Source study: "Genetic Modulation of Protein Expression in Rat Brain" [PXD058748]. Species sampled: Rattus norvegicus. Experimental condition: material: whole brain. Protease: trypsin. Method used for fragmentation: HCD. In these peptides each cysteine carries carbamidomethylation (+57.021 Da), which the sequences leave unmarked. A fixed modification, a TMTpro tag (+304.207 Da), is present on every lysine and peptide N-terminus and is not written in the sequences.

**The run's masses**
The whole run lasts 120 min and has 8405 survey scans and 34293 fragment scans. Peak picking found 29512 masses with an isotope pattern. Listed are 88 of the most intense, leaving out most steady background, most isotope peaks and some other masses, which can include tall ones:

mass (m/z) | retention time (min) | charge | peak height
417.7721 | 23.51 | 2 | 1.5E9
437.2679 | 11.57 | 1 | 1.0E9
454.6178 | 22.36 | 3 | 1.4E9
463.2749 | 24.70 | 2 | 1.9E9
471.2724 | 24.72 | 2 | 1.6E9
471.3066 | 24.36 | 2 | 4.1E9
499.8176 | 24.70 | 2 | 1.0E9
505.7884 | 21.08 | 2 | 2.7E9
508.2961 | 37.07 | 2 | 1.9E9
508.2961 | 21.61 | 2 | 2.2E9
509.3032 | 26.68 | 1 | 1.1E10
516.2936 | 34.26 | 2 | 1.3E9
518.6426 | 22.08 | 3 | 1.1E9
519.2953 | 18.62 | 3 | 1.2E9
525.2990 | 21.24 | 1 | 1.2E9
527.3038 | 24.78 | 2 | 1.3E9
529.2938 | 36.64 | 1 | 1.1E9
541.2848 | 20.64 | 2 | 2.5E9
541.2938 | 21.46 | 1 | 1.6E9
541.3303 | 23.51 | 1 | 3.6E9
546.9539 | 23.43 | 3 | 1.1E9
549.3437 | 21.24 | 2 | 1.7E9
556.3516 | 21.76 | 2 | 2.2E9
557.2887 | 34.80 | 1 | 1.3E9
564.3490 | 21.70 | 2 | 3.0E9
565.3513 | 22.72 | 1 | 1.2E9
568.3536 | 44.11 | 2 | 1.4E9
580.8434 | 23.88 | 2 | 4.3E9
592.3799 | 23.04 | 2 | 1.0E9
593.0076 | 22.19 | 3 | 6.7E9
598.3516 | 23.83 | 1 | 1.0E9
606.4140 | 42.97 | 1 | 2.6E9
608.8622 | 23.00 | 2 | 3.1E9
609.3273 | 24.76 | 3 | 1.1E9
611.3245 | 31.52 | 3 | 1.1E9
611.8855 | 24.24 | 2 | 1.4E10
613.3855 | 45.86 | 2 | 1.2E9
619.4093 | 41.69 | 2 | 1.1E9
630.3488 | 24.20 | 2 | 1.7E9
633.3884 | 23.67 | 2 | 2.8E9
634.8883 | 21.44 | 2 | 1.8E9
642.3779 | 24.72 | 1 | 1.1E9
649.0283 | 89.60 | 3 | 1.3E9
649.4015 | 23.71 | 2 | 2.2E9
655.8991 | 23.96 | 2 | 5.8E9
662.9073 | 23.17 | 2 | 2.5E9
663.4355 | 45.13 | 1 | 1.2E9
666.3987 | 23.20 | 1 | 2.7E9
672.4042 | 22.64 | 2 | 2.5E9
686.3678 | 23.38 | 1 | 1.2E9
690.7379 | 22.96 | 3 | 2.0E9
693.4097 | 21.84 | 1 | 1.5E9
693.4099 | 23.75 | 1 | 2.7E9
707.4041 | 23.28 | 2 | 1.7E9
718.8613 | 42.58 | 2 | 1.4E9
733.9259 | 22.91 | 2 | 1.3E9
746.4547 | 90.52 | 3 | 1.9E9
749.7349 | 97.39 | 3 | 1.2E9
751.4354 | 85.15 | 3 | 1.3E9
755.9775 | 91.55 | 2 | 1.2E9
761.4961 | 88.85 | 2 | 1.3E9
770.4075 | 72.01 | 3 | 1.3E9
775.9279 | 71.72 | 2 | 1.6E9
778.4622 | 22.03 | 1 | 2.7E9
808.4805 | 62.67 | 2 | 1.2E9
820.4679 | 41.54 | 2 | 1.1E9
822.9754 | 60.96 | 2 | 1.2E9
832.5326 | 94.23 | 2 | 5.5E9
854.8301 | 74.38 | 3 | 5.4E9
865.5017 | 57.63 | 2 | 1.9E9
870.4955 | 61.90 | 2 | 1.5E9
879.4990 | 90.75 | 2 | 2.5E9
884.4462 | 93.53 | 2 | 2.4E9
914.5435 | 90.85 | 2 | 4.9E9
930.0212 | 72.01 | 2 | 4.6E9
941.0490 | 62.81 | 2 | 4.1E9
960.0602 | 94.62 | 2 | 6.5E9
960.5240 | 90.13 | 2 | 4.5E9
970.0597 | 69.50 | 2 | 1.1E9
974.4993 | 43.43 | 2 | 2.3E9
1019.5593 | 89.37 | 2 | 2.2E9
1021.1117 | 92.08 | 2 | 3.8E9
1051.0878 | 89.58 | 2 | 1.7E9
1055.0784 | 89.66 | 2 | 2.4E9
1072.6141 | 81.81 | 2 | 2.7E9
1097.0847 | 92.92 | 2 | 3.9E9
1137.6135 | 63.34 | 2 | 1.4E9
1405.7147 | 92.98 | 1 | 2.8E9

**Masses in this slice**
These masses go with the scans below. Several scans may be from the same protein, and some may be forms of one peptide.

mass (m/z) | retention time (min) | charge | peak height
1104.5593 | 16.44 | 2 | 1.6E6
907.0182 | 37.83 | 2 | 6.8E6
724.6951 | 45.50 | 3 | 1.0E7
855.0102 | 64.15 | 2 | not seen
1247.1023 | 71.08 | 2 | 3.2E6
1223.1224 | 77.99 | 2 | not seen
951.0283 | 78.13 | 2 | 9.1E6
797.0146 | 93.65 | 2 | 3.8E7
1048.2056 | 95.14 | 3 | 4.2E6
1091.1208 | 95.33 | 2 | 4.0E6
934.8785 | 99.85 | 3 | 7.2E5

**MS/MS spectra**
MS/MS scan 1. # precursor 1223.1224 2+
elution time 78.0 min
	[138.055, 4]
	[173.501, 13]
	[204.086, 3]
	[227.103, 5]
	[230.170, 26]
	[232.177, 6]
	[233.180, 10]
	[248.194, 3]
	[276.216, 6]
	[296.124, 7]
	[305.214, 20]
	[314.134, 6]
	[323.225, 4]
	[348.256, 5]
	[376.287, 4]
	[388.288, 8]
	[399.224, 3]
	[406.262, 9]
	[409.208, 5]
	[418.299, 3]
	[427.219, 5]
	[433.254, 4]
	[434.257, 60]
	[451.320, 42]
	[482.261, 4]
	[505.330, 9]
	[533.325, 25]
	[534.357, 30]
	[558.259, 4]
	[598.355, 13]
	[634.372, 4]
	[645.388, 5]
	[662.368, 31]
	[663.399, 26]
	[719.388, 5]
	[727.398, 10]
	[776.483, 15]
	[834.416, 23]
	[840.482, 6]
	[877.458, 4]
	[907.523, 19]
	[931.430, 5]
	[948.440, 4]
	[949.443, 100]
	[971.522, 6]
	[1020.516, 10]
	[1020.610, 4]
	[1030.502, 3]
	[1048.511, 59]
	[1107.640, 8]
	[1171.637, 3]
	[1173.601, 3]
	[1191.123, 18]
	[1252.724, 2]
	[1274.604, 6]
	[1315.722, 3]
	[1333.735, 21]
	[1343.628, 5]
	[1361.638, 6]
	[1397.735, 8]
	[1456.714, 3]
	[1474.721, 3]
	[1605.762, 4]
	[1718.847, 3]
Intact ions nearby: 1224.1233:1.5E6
Putative peptide: EVEGDDVPESIMLEM[Oxidation]K
Estimated confidence: almost certain
Next best: -
Source protein: Heterogeneous nuclear ribonucleoprotein U-like protein 2 (Hnrnpul2, A6HZV0)
Interpreted peaks: 227.103 int PE, 296.124 int PES-H2O, 305.214 whole tag, 314.134 int PES, 406.262 a1, 427.219 int PESI, 434.257 b1, 451.320 y1, 505.330 a2, 533.325 b2, 534.357 y2-CH4SO, 558.259 int PESIM, 598.355 y2, 634.372 a3, 662.368 b3, 663.399 y3-CH4SO, 719.388 b4, 727.398 y3, 776.483 y4-CH4SO, 834.416 b5, 840.482 y4, 907.523 y5-CH4SO, 931.430 b6-H2O, 949.443 b6, 971.522 y5, 1020.516 a7, 1020.610 y6-CH4SO, 1030.502 b7-H2O, 1048.511 b7, 1107.640 y7-CH4SO, 1171.637 y7, 1191.123 precursor-CH4SO²⁺, 1274.604 b9, 1333.735 y9-CH4SO, 1343.628 b10-H2O, 1361.638 b10, 1397.735 y9, 1456.714 b11-H2O, 1474.721 b11, 1605.762 b12, 1718.847 b13

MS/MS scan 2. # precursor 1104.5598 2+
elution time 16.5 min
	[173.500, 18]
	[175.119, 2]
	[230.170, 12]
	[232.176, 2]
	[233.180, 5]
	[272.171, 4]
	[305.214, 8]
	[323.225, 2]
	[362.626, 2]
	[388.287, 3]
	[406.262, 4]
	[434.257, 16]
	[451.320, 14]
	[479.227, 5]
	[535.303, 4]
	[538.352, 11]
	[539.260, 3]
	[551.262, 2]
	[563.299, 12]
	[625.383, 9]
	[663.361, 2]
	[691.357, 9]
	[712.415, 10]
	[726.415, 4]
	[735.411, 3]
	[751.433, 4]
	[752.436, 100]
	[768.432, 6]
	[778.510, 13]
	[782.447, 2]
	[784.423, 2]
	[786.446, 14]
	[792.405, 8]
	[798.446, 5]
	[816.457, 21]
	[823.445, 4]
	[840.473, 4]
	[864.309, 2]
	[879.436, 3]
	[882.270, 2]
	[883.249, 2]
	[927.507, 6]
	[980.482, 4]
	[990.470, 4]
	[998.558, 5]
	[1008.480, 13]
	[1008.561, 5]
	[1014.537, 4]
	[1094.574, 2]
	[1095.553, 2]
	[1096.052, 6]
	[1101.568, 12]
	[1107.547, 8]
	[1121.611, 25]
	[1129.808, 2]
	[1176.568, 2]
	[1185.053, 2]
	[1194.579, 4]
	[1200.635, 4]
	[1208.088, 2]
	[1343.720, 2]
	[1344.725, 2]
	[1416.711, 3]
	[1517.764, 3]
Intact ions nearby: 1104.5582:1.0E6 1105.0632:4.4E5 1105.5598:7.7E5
Putative peptide: EEQTSEVSSSQSSSK
Estimated confidence: almost certain
Next best: -
Source protein: Trafficking protein particle complex subunit 12 (Trappc12, D3ZE49)
Interpreted peaks: 305.214 whole tag, 406.262 a1, 434.257 b1, 451.320 y1, 535.303 a2, 538.352 y2, 563.299 b2, 625.383 y3, 663.361 a3, 691.357 b3, 712.415 y4, 792.405 b4, 823.445 y5-NH3, 840.473 y5, 879.436 b5, 927.507 y6, 980.482 a6, 990.470 b6-H2O, 1008.480 b6, 1014.537 y7, 1095.553 precursor-H2O²⁺, 1096.052 precursor-NH3²⁺, 1101.568 y8, 1107.547 b7, 1176.568 b8-H2O, 1194.579 b8, 1200.635 y9, 1416.711 y11, 1517.764 y12

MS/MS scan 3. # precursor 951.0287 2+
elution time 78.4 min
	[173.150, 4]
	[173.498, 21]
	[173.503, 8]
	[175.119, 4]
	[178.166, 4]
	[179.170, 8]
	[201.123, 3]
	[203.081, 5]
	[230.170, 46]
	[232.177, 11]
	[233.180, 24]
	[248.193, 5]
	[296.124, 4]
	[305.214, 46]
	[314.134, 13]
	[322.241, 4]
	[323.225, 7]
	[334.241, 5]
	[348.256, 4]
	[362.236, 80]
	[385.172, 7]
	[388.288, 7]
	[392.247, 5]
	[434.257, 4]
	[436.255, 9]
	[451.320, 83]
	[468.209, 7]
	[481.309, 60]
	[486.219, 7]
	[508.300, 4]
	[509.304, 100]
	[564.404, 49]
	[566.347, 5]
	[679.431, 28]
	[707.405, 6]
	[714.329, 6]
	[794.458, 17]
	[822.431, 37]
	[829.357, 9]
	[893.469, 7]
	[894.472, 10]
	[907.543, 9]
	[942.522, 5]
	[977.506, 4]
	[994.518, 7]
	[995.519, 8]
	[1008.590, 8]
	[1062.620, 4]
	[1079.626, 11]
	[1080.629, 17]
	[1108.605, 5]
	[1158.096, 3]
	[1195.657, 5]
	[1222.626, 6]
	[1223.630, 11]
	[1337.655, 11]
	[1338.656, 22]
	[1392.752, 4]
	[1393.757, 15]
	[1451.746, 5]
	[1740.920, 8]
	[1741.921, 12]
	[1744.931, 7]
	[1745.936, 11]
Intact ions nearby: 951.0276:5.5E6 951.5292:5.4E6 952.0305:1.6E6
Putative peptide: GFPTDATLDDIK
Estimated confidence: almost certain
Next best: -
Source protein: Lupus La protein homolog (Ssb, P38656)
Interpreted peaks: 296.124 int PTD-H2O, 305.214 whole tag, 314.134 int PTD, 334.241 a1, 362.236 b1, 385.172 int PTDA, 451.320 y1, 481.309 a2, 486.219 int PTDAT, 509.304 b2, 564.404 y2, 679.431 y3, 707.405 b4, 794.458 y4, 822.431 b5, 893.469 b6, 907.543 y5, 942.522 precursor-NH3²⁺, 994.518 b7, 995.519 b7 isotope, 1008.590 y6, 1079.626 y7, 1222.626 b9, 1337.655 b10, 1392.752 y10

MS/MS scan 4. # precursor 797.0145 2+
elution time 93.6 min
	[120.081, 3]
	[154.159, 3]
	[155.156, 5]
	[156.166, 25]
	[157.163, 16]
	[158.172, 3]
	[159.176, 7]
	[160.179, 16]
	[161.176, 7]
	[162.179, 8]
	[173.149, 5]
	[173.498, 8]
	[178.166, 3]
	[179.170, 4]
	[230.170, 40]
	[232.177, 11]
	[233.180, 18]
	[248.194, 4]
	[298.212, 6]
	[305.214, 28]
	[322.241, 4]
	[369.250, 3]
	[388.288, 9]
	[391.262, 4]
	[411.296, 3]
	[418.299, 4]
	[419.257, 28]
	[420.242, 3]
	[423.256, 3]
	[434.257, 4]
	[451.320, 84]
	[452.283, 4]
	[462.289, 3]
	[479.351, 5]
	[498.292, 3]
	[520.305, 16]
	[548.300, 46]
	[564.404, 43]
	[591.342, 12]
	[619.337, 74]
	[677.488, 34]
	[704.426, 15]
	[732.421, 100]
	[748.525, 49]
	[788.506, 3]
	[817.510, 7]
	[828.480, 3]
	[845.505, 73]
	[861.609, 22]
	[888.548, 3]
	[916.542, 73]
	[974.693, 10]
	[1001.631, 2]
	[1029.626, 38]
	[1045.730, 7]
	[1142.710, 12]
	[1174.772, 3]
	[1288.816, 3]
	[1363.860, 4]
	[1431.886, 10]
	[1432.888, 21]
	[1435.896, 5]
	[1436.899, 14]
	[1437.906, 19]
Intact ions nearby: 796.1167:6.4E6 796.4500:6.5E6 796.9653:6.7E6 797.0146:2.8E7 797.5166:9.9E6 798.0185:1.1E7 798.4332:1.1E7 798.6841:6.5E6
Putative peptide: NEALIALLK
Estimated confidence: almost certain
Next best: -
Source protein: Plastin 1 (Pls1, A0A0G2QC04)
Interpreted peaks: 298.212 int ALI, 305.214 whole tag, 369.250 int ALIA, 391.262 a1, 411.296 int LIAL, 419.257 b1, 451.320 y1, 520.305 a2, 548.300 b2, 564.404 y2, 591.342 a3, 619.337 b3, 677.488 y3, 704.426 a4, 732.421 b4, 748.525 y4, 788.506 precursor-NH3²⁺, 817.510 a5, 828.480 b5-NH3, 845.505 b5, 861.609 y5, 888.548 a6, 916.542 b6, 974.693 y6, 1001.631 a7, 1029.626 b7, 1045.730 y7, 1142.710 b8, 1174.772 y8

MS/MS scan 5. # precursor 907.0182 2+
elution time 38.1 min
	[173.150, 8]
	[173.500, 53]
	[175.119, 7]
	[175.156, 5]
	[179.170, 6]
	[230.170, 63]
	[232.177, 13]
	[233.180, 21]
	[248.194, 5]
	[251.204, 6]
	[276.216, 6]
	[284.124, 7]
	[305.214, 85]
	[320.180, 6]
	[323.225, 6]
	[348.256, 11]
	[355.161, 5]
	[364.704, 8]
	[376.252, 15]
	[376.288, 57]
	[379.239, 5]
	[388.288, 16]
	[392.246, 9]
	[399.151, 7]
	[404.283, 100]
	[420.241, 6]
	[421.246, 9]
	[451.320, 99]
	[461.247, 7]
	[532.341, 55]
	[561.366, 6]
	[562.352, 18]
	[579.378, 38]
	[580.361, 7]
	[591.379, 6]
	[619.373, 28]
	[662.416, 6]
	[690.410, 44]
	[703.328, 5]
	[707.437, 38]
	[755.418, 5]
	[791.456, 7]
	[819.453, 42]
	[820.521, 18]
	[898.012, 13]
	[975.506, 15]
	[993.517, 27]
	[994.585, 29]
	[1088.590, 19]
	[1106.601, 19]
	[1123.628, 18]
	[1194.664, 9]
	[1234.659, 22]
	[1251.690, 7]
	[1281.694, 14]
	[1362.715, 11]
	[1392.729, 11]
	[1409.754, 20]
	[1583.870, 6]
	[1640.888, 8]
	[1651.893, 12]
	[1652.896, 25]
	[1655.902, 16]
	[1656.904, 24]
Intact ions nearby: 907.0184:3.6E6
Putative peptide: VQSAESSLQQK
Estimated confidence: almost certain
Next best: -
Source protein: RUN and FYVE domain-containing protein 1 (Rufy1, F1LR42)
Interpreted peaks: 305.214 whole tag, 376.288 a1, 404.283 b1, 451.320 y1, 532.341 b2, 561.366 y2-H2O, 562.352 y2-NH3, 579.378 y2, 591.379 a3, 619.373 b3, 662.416 a4, 690.410 b4, 707.437 y3, 791.456 a5, 819.453 b5, 820.521 y4, 898.012 precursor-H2O²⁺, 975.506 b7-H2O, 993.517 b7, 994.585 y6, 1088.590 b8-H2O, 1106.601 b8, 1123.628 y7, 1194.664 y8, 1234.659 b9, 1281.694 y9, 1362.715 b10, 1392.729 y10-NH3, 1409.754 y10

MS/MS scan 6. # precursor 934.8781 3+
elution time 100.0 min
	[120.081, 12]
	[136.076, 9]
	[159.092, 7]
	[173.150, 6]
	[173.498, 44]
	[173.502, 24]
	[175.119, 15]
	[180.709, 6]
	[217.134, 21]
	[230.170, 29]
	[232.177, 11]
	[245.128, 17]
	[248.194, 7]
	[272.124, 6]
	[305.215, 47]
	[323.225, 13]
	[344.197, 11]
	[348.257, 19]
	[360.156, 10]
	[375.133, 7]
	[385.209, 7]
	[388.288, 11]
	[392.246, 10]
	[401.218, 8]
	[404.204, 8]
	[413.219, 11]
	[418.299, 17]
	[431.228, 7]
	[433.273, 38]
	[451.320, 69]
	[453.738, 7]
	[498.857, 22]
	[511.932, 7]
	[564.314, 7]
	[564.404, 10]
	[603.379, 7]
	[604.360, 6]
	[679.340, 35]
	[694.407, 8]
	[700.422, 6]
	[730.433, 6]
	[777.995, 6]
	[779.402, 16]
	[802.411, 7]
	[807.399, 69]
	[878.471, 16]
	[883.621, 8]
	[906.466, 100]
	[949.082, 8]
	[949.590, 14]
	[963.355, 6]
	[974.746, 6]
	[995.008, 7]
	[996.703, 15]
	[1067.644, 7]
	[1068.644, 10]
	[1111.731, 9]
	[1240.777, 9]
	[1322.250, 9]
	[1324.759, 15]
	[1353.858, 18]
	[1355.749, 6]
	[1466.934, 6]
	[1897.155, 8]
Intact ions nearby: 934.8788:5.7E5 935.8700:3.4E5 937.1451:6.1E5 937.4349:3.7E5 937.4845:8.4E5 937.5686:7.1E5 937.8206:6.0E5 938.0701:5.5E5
Putative peptide: QMDQVPFVSLIEDLKK
Estimated confidence: almost certain
Next best: -
Source protein: Kinectin 1 (Ktn1, A0A8I6A4W2)
Interpreted peaks: 120.081 imm. F, 217.134 int PF-CO, 245.128 int PF, 305.215 whole tag, 344.197 int VPF, 375.133 int MDQ, 431.228 int PFVS, 433.273 b1, 451.320 y1, 498.857 y3²⁺, 564.314 b2, 679.340 b3, 779.402 a4, 807.399 b4, 878.471 a5, 883.621 y2, 906.466 b5, 949.082 y11²⁺, 949.590 y11²⁺ isotope, 996.703 y3, 1111.731 y4, 1240.777 y5, 1353.858 y6, 1466.934 y7, 1897.155 y11

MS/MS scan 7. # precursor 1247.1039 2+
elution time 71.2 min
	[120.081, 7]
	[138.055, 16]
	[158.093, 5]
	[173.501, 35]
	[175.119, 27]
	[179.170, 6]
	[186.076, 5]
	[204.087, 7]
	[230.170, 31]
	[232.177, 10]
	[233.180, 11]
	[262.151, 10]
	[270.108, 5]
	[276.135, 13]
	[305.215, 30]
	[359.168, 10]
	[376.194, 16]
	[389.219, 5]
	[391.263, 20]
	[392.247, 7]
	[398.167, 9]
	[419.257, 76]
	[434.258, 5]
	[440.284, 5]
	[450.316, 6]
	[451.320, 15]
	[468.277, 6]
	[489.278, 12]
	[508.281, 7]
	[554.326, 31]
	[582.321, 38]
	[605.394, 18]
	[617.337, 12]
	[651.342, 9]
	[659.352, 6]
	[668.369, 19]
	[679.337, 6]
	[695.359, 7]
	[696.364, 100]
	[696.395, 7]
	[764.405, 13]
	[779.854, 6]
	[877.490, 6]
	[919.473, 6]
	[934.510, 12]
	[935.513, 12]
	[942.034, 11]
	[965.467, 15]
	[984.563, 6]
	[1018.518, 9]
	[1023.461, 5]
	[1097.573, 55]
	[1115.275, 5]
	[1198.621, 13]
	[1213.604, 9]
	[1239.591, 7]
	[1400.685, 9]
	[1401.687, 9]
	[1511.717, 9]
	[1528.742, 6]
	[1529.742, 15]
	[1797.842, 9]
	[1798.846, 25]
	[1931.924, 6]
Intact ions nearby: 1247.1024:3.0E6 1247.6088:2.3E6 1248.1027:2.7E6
Putative peptide: NYNPGDQSTDYGIFQINSR
Estimated confidence: almost certain
Next best: -
Source protein: Lysozyme C-1 (Lyz1, P00697)
Interpreted peaks: 120.081 imm. F, 158.093 y1-NH3, 175.119 y1, 262.151 y2, 270.108 int PGD, 276.135 int FQ, 305.215 whole tag, 359.168 y3-NH3, 376.194 y3, 389.219 int IFQ, 391.263 a1, 398.167 int PGDQ, 419.257 b1, 489.278 y4, 554.326 a2, 582.321 b2, 617.337 y5, 668.369 a3, 679.337 b3-NH3, 696.364 b3, 764.405 y6, 877.490 y7, 934.510 y8, 935.513 y8 isotope, 965.467 b6, 1097.573 y9, 1400.685 y12, 1401.687 y12 isotope, 1511.717 y13-NH3, 1528.742 y13, 1797.842 y16

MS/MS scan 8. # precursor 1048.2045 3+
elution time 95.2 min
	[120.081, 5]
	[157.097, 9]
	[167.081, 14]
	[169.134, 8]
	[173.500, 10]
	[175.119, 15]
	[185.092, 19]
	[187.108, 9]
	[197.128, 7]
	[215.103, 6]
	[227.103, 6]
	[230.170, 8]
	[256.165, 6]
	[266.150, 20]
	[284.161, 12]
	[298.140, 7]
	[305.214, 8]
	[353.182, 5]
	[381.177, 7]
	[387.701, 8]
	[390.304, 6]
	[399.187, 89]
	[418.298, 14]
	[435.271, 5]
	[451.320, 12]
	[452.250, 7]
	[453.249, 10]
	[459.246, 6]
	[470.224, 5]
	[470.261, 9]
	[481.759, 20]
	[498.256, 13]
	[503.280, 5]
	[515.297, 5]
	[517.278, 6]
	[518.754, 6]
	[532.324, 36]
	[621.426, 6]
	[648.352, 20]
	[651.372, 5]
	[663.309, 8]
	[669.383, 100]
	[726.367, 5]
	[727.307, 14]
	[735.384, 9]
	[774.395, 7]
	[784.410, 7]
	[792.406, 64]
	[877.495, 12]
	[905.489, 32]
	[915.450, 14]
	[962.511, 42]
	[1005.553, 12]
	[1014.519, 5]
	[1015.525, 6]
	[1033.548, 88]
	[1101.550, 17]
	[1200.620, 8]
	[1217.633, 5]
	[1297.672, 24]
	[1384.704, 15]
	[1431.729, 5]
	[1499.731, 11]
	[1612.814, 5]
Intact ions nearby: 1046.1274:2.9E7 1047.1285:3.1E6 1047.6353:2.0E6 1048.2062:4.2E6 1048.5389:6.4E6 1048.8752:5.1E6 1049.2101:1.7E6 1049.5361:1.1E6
Putative peptide: LDDSGIGAPSVDVLDSPVSVMDHPFLR
Estimated confidence: almost certain
Next best: -
Source protein: Protein FAM221A (Fam221a, Q4V8D7)
Interpreted peaks: 120.081 imm. F, 157.097 int PS-CO, 167.081 int PS-H2O, 169.134 int PV-CO, 175.119 y1, 185.092 int PS, 187.108 int SV, 197.128 int PV, 215.103 int VD, 266.150 int PSV-H2O, 284.161 int PSV, 305.214 whole tag, 390.304 a1, 399.187 int PSVD, 418.298 b1, 435.271 y3, 498.256 int PSVDV, 515.297 y4-NH3, 532.324 y4, 648.352 b3, 669.383 y5, 735.384 b4, 774.395 b5-H2O, 784.410 y6, 792.406 b5, 877.495 a6, 905.489 b6, 915.450 y7, 962.511 b7, 1005.553 a8, 1014.519 y8, 1015.525 y8 isotope, 1033.548 b8, 1101.550 y9, 1200.620 y10, 1217.633 b10, 1297.672 y11, 1384.704 y12, 1431.729 b12, 1499.731 y13, 1612.814 y14

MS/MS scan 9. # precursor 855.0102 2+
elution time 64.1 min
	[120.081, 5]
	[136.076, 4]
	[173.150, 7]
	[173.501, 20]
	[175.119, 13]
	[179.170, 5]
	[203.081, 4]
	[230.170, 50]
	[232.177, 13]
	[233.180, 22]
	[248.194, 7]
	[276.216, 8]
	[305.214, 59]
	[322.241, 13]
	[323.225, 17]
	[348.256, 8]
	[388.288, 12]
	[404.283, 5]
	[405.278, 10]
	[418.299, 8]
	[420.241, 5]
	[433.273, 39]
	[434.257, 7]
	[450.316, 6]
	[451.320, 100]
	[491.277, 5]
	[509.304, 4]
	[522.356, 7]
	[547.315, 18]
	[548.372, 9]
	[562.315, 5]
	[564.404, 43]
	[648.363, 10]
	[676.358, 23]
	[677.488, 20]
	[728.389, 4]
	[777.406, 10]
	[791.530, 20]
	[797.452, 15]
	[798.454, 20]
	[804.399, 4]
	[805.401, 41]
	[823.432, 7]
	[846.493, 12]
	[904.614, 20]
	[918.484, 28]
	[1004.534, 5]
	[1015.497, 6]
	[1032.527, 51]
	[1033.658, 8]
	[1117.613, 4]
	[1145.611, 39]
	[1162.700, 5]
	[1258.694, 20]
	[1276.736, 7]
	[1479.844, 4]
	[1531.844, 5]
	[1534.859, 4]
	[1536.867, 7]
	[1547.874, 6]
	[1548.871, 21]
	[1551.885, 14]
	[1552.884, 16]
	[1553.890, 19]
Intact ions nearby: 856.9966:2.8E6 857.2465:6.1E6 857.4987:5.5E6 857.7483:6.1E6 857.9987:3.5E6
Putative peptide: QNEELNLLK
Estimated confidence: almost certain
Next best: -
Source protein: Kinectin 1 (Ktn1, A0A8I6A4W2)
Interpreted peaks: 305.214 whole tag, 405.278 a1, 433.273 b1, 451.320 y1, 547.315 b2, 564.404 y2, 648.363 a3, 676.358 b3, 677.488 y3, 777.406 a4, 791.530 y4, 805.401 b4, 846.493 precursor-NH3²⁺, 904.614 y5, 918.484 b5, 1004.534 a6, 1015.497 b6-NH3, 1032.527 b6, 1033.658 y6, 1117.613 a7, 1145.611 b7, 1162.700 y7, 1258.694 b8, 1276.736 y8

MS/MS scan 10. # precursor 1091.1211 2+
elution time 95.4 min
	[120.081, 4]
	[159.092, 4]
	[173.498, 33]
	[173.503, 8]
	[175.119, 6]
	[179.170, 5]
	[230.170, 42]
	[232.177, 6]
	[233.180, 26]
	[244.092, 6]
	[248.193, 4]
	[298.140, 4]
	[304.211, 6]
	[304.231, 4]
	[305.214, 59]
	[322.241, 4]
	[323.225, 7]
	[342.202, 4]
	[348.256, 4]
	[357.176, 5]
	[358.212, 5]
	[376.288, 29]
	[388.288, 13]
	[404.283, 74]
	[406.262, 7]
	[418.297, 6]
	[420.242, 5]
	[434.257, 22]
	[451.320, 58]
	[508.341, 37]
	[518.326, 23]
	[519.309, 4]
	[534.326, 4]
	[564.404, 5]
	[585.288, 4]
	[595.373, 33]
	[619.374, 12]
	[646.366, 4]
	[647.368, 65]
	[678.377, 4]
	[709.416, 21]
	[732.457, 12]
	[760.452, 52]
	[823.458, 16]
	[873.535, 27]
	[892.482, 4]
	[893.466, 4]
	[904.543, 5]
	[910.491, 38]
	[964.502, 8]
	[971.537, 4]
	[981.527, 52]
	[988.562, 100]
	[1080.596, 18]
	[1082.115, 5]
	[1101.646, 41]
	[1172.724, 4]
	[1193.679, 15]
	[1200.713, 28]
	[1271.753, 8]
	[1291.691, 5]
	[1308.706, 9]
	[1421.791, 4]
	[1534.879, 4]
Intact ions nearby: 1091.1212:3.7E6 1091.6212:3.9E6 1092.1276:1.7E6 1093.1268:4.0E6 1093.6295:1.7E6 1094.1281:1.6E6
Putative peptide: VNELLDLVASNNSGK
Estimated confidence: almost certain
Next best: -
Source protein: DNA ligase (Lig4, A6IWS2)
Interpreted peaks: 244.092 int NE, 305.214 whole tag, 342.202 int LLD, 357.176 int NEL, 376.288 a1, 404.283 b1, 451.320 y1, 508.341 y2, 518.326 b2, 595.373 y3, 619.374 a3, 647.368 b3, 709.416 y4, 732.457 a4, 760.452 b4, 823.458 y5, 873.535 b5, 892.482 y6-H2O, 893.466 y6-NH3, 910.491 y6, 964.502 y7-NH3, 971.537 b6-NH3, 981.527 y7, 988.562 b6, 1080.596 y8, 1082.115 precursor-H2O²⁺, 1101.646 b7, 1172.724 a8, 1193.679 y9, 1200.713 b8, 1271.753 b9, 1291.691 y10-NH3, 1308.706 y10, 1421.791 y11, 1534.879 y12

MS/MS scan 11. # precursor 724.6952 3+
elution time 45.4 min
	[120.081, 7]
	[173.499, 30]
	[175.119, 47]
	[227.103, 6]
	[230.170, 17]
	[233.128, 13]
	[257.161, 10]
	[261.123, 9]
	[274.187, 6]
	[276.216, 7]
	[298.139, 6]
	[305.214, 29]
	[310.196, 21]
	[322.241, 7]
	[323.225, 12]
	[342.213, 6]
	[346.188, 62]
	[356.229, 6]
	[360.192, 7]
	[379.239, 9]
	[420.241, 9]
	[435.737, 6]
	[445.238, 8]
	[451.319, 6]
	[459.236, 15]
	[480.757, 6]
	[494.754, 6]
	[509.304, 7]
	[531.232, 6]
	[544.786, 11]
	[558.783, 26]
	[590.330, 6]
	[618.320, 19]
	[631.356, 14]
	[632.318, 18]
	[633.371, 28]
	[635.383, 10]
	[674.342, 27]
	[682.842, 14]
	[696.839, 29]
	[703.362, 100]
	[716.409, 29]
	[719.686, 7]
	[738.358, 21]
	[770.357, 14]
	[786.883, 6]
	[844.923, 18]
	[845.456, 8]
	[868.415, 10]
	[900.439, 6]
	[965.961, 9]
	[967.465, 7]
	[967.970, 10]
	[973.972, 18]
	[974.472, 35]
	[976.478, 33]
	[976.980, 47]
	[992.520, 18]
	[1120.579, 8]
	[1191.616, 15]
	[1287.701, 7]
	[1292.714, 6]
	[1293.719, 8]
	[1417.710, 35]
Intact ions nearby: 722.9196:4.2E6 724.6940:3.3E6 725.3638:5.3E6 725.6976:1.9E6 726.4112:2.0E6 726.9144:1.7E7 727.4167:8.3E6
Putative peptide: DRDPEAQFEM[Oxidation]PYVVR
Estimated confidence: almost certain
Next best: -
Source protein: Protein arginine N-methyltransferase 5 (Prmt5, A6KGU5)
Interpreted peaks: 120.081 imm. F, 175.119 y1, 257.161 y2-NH3, 274.187 y2, 298.139 int PEA, 305.214 whole tag, 346.188 b3²⁺, 356.229 y3-NH3, 360.192 int PYV, 420.241 b1, 459.236 b5²⁺, 494.754 b6²⁺, 558.783 b7²⁺, 632.318 b8²⁺, 633.371 y5, 674.342 b3-NH3, 696.839 b9²⁺, 703.362 precursor-CH4SO³⁺, 716.409 y6-CH4SO, 770.357 b10²⁺, 845.456 y7-CH4SO, 868.415 y14-NH3²⁺, 900.439 b5-NH3, 992.520 y8-CH4SO, 1120.579 y9-CH4SO, 1191.616 y10-CH4SO, 1417.710 y12-CH4SO

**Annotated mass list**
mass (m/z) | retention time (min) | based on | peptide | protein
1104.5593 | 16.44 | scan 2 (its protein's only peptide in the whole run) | EEQTSEVSSSQSSSK | Trappc12 (rests on one peptide)
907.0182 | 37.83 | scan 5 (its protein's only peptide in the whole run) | VQSAESSLQQK | Rufy1 (rests on one peptide)
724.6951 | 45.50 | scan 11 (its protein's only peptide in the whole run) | DRDPEAQFEM[Oxidation]PYVVR | Prmt5 (rests on one peptide)
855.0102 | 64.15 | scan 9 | QNEELNLLK | Ktn1
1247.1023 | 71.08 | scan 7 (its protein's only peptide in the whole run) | NYNPGDQSTDYGIFQINSR | Lyz1 (rests on one peptide)
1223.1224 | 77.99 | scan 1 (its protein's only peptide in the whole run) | EVEGDDVPESIMLEM[Oxidation]K | Hnrnpul2 (rests on one peptide)
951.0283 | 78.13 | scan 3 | GFPTDATLDDIK | Ssb
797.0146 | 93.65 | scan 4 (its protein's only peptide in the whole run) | NEALIALLK | Pls1 (rests on one peptide)
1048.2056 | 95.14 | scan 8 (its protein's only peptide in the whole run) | LDDSGIGAPSVDVLDSPVSVMDHPFLR | Fam221a (rests on one peptide)
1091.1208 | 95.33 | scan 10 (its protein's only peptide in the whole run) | VNELLDLVASNNSGK | Lig4 (rests on one peptide)
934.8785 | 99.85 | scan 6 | QMDQVPFVSLIEDLKK | Ktn1

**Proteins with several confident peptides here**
- Scans 6 and 9: 2 peptides of Kinectin 1 (Ktn1, A0A8I6A4W2). These scans cover residues 788-803 and 1225-1233 of its 1325 residues.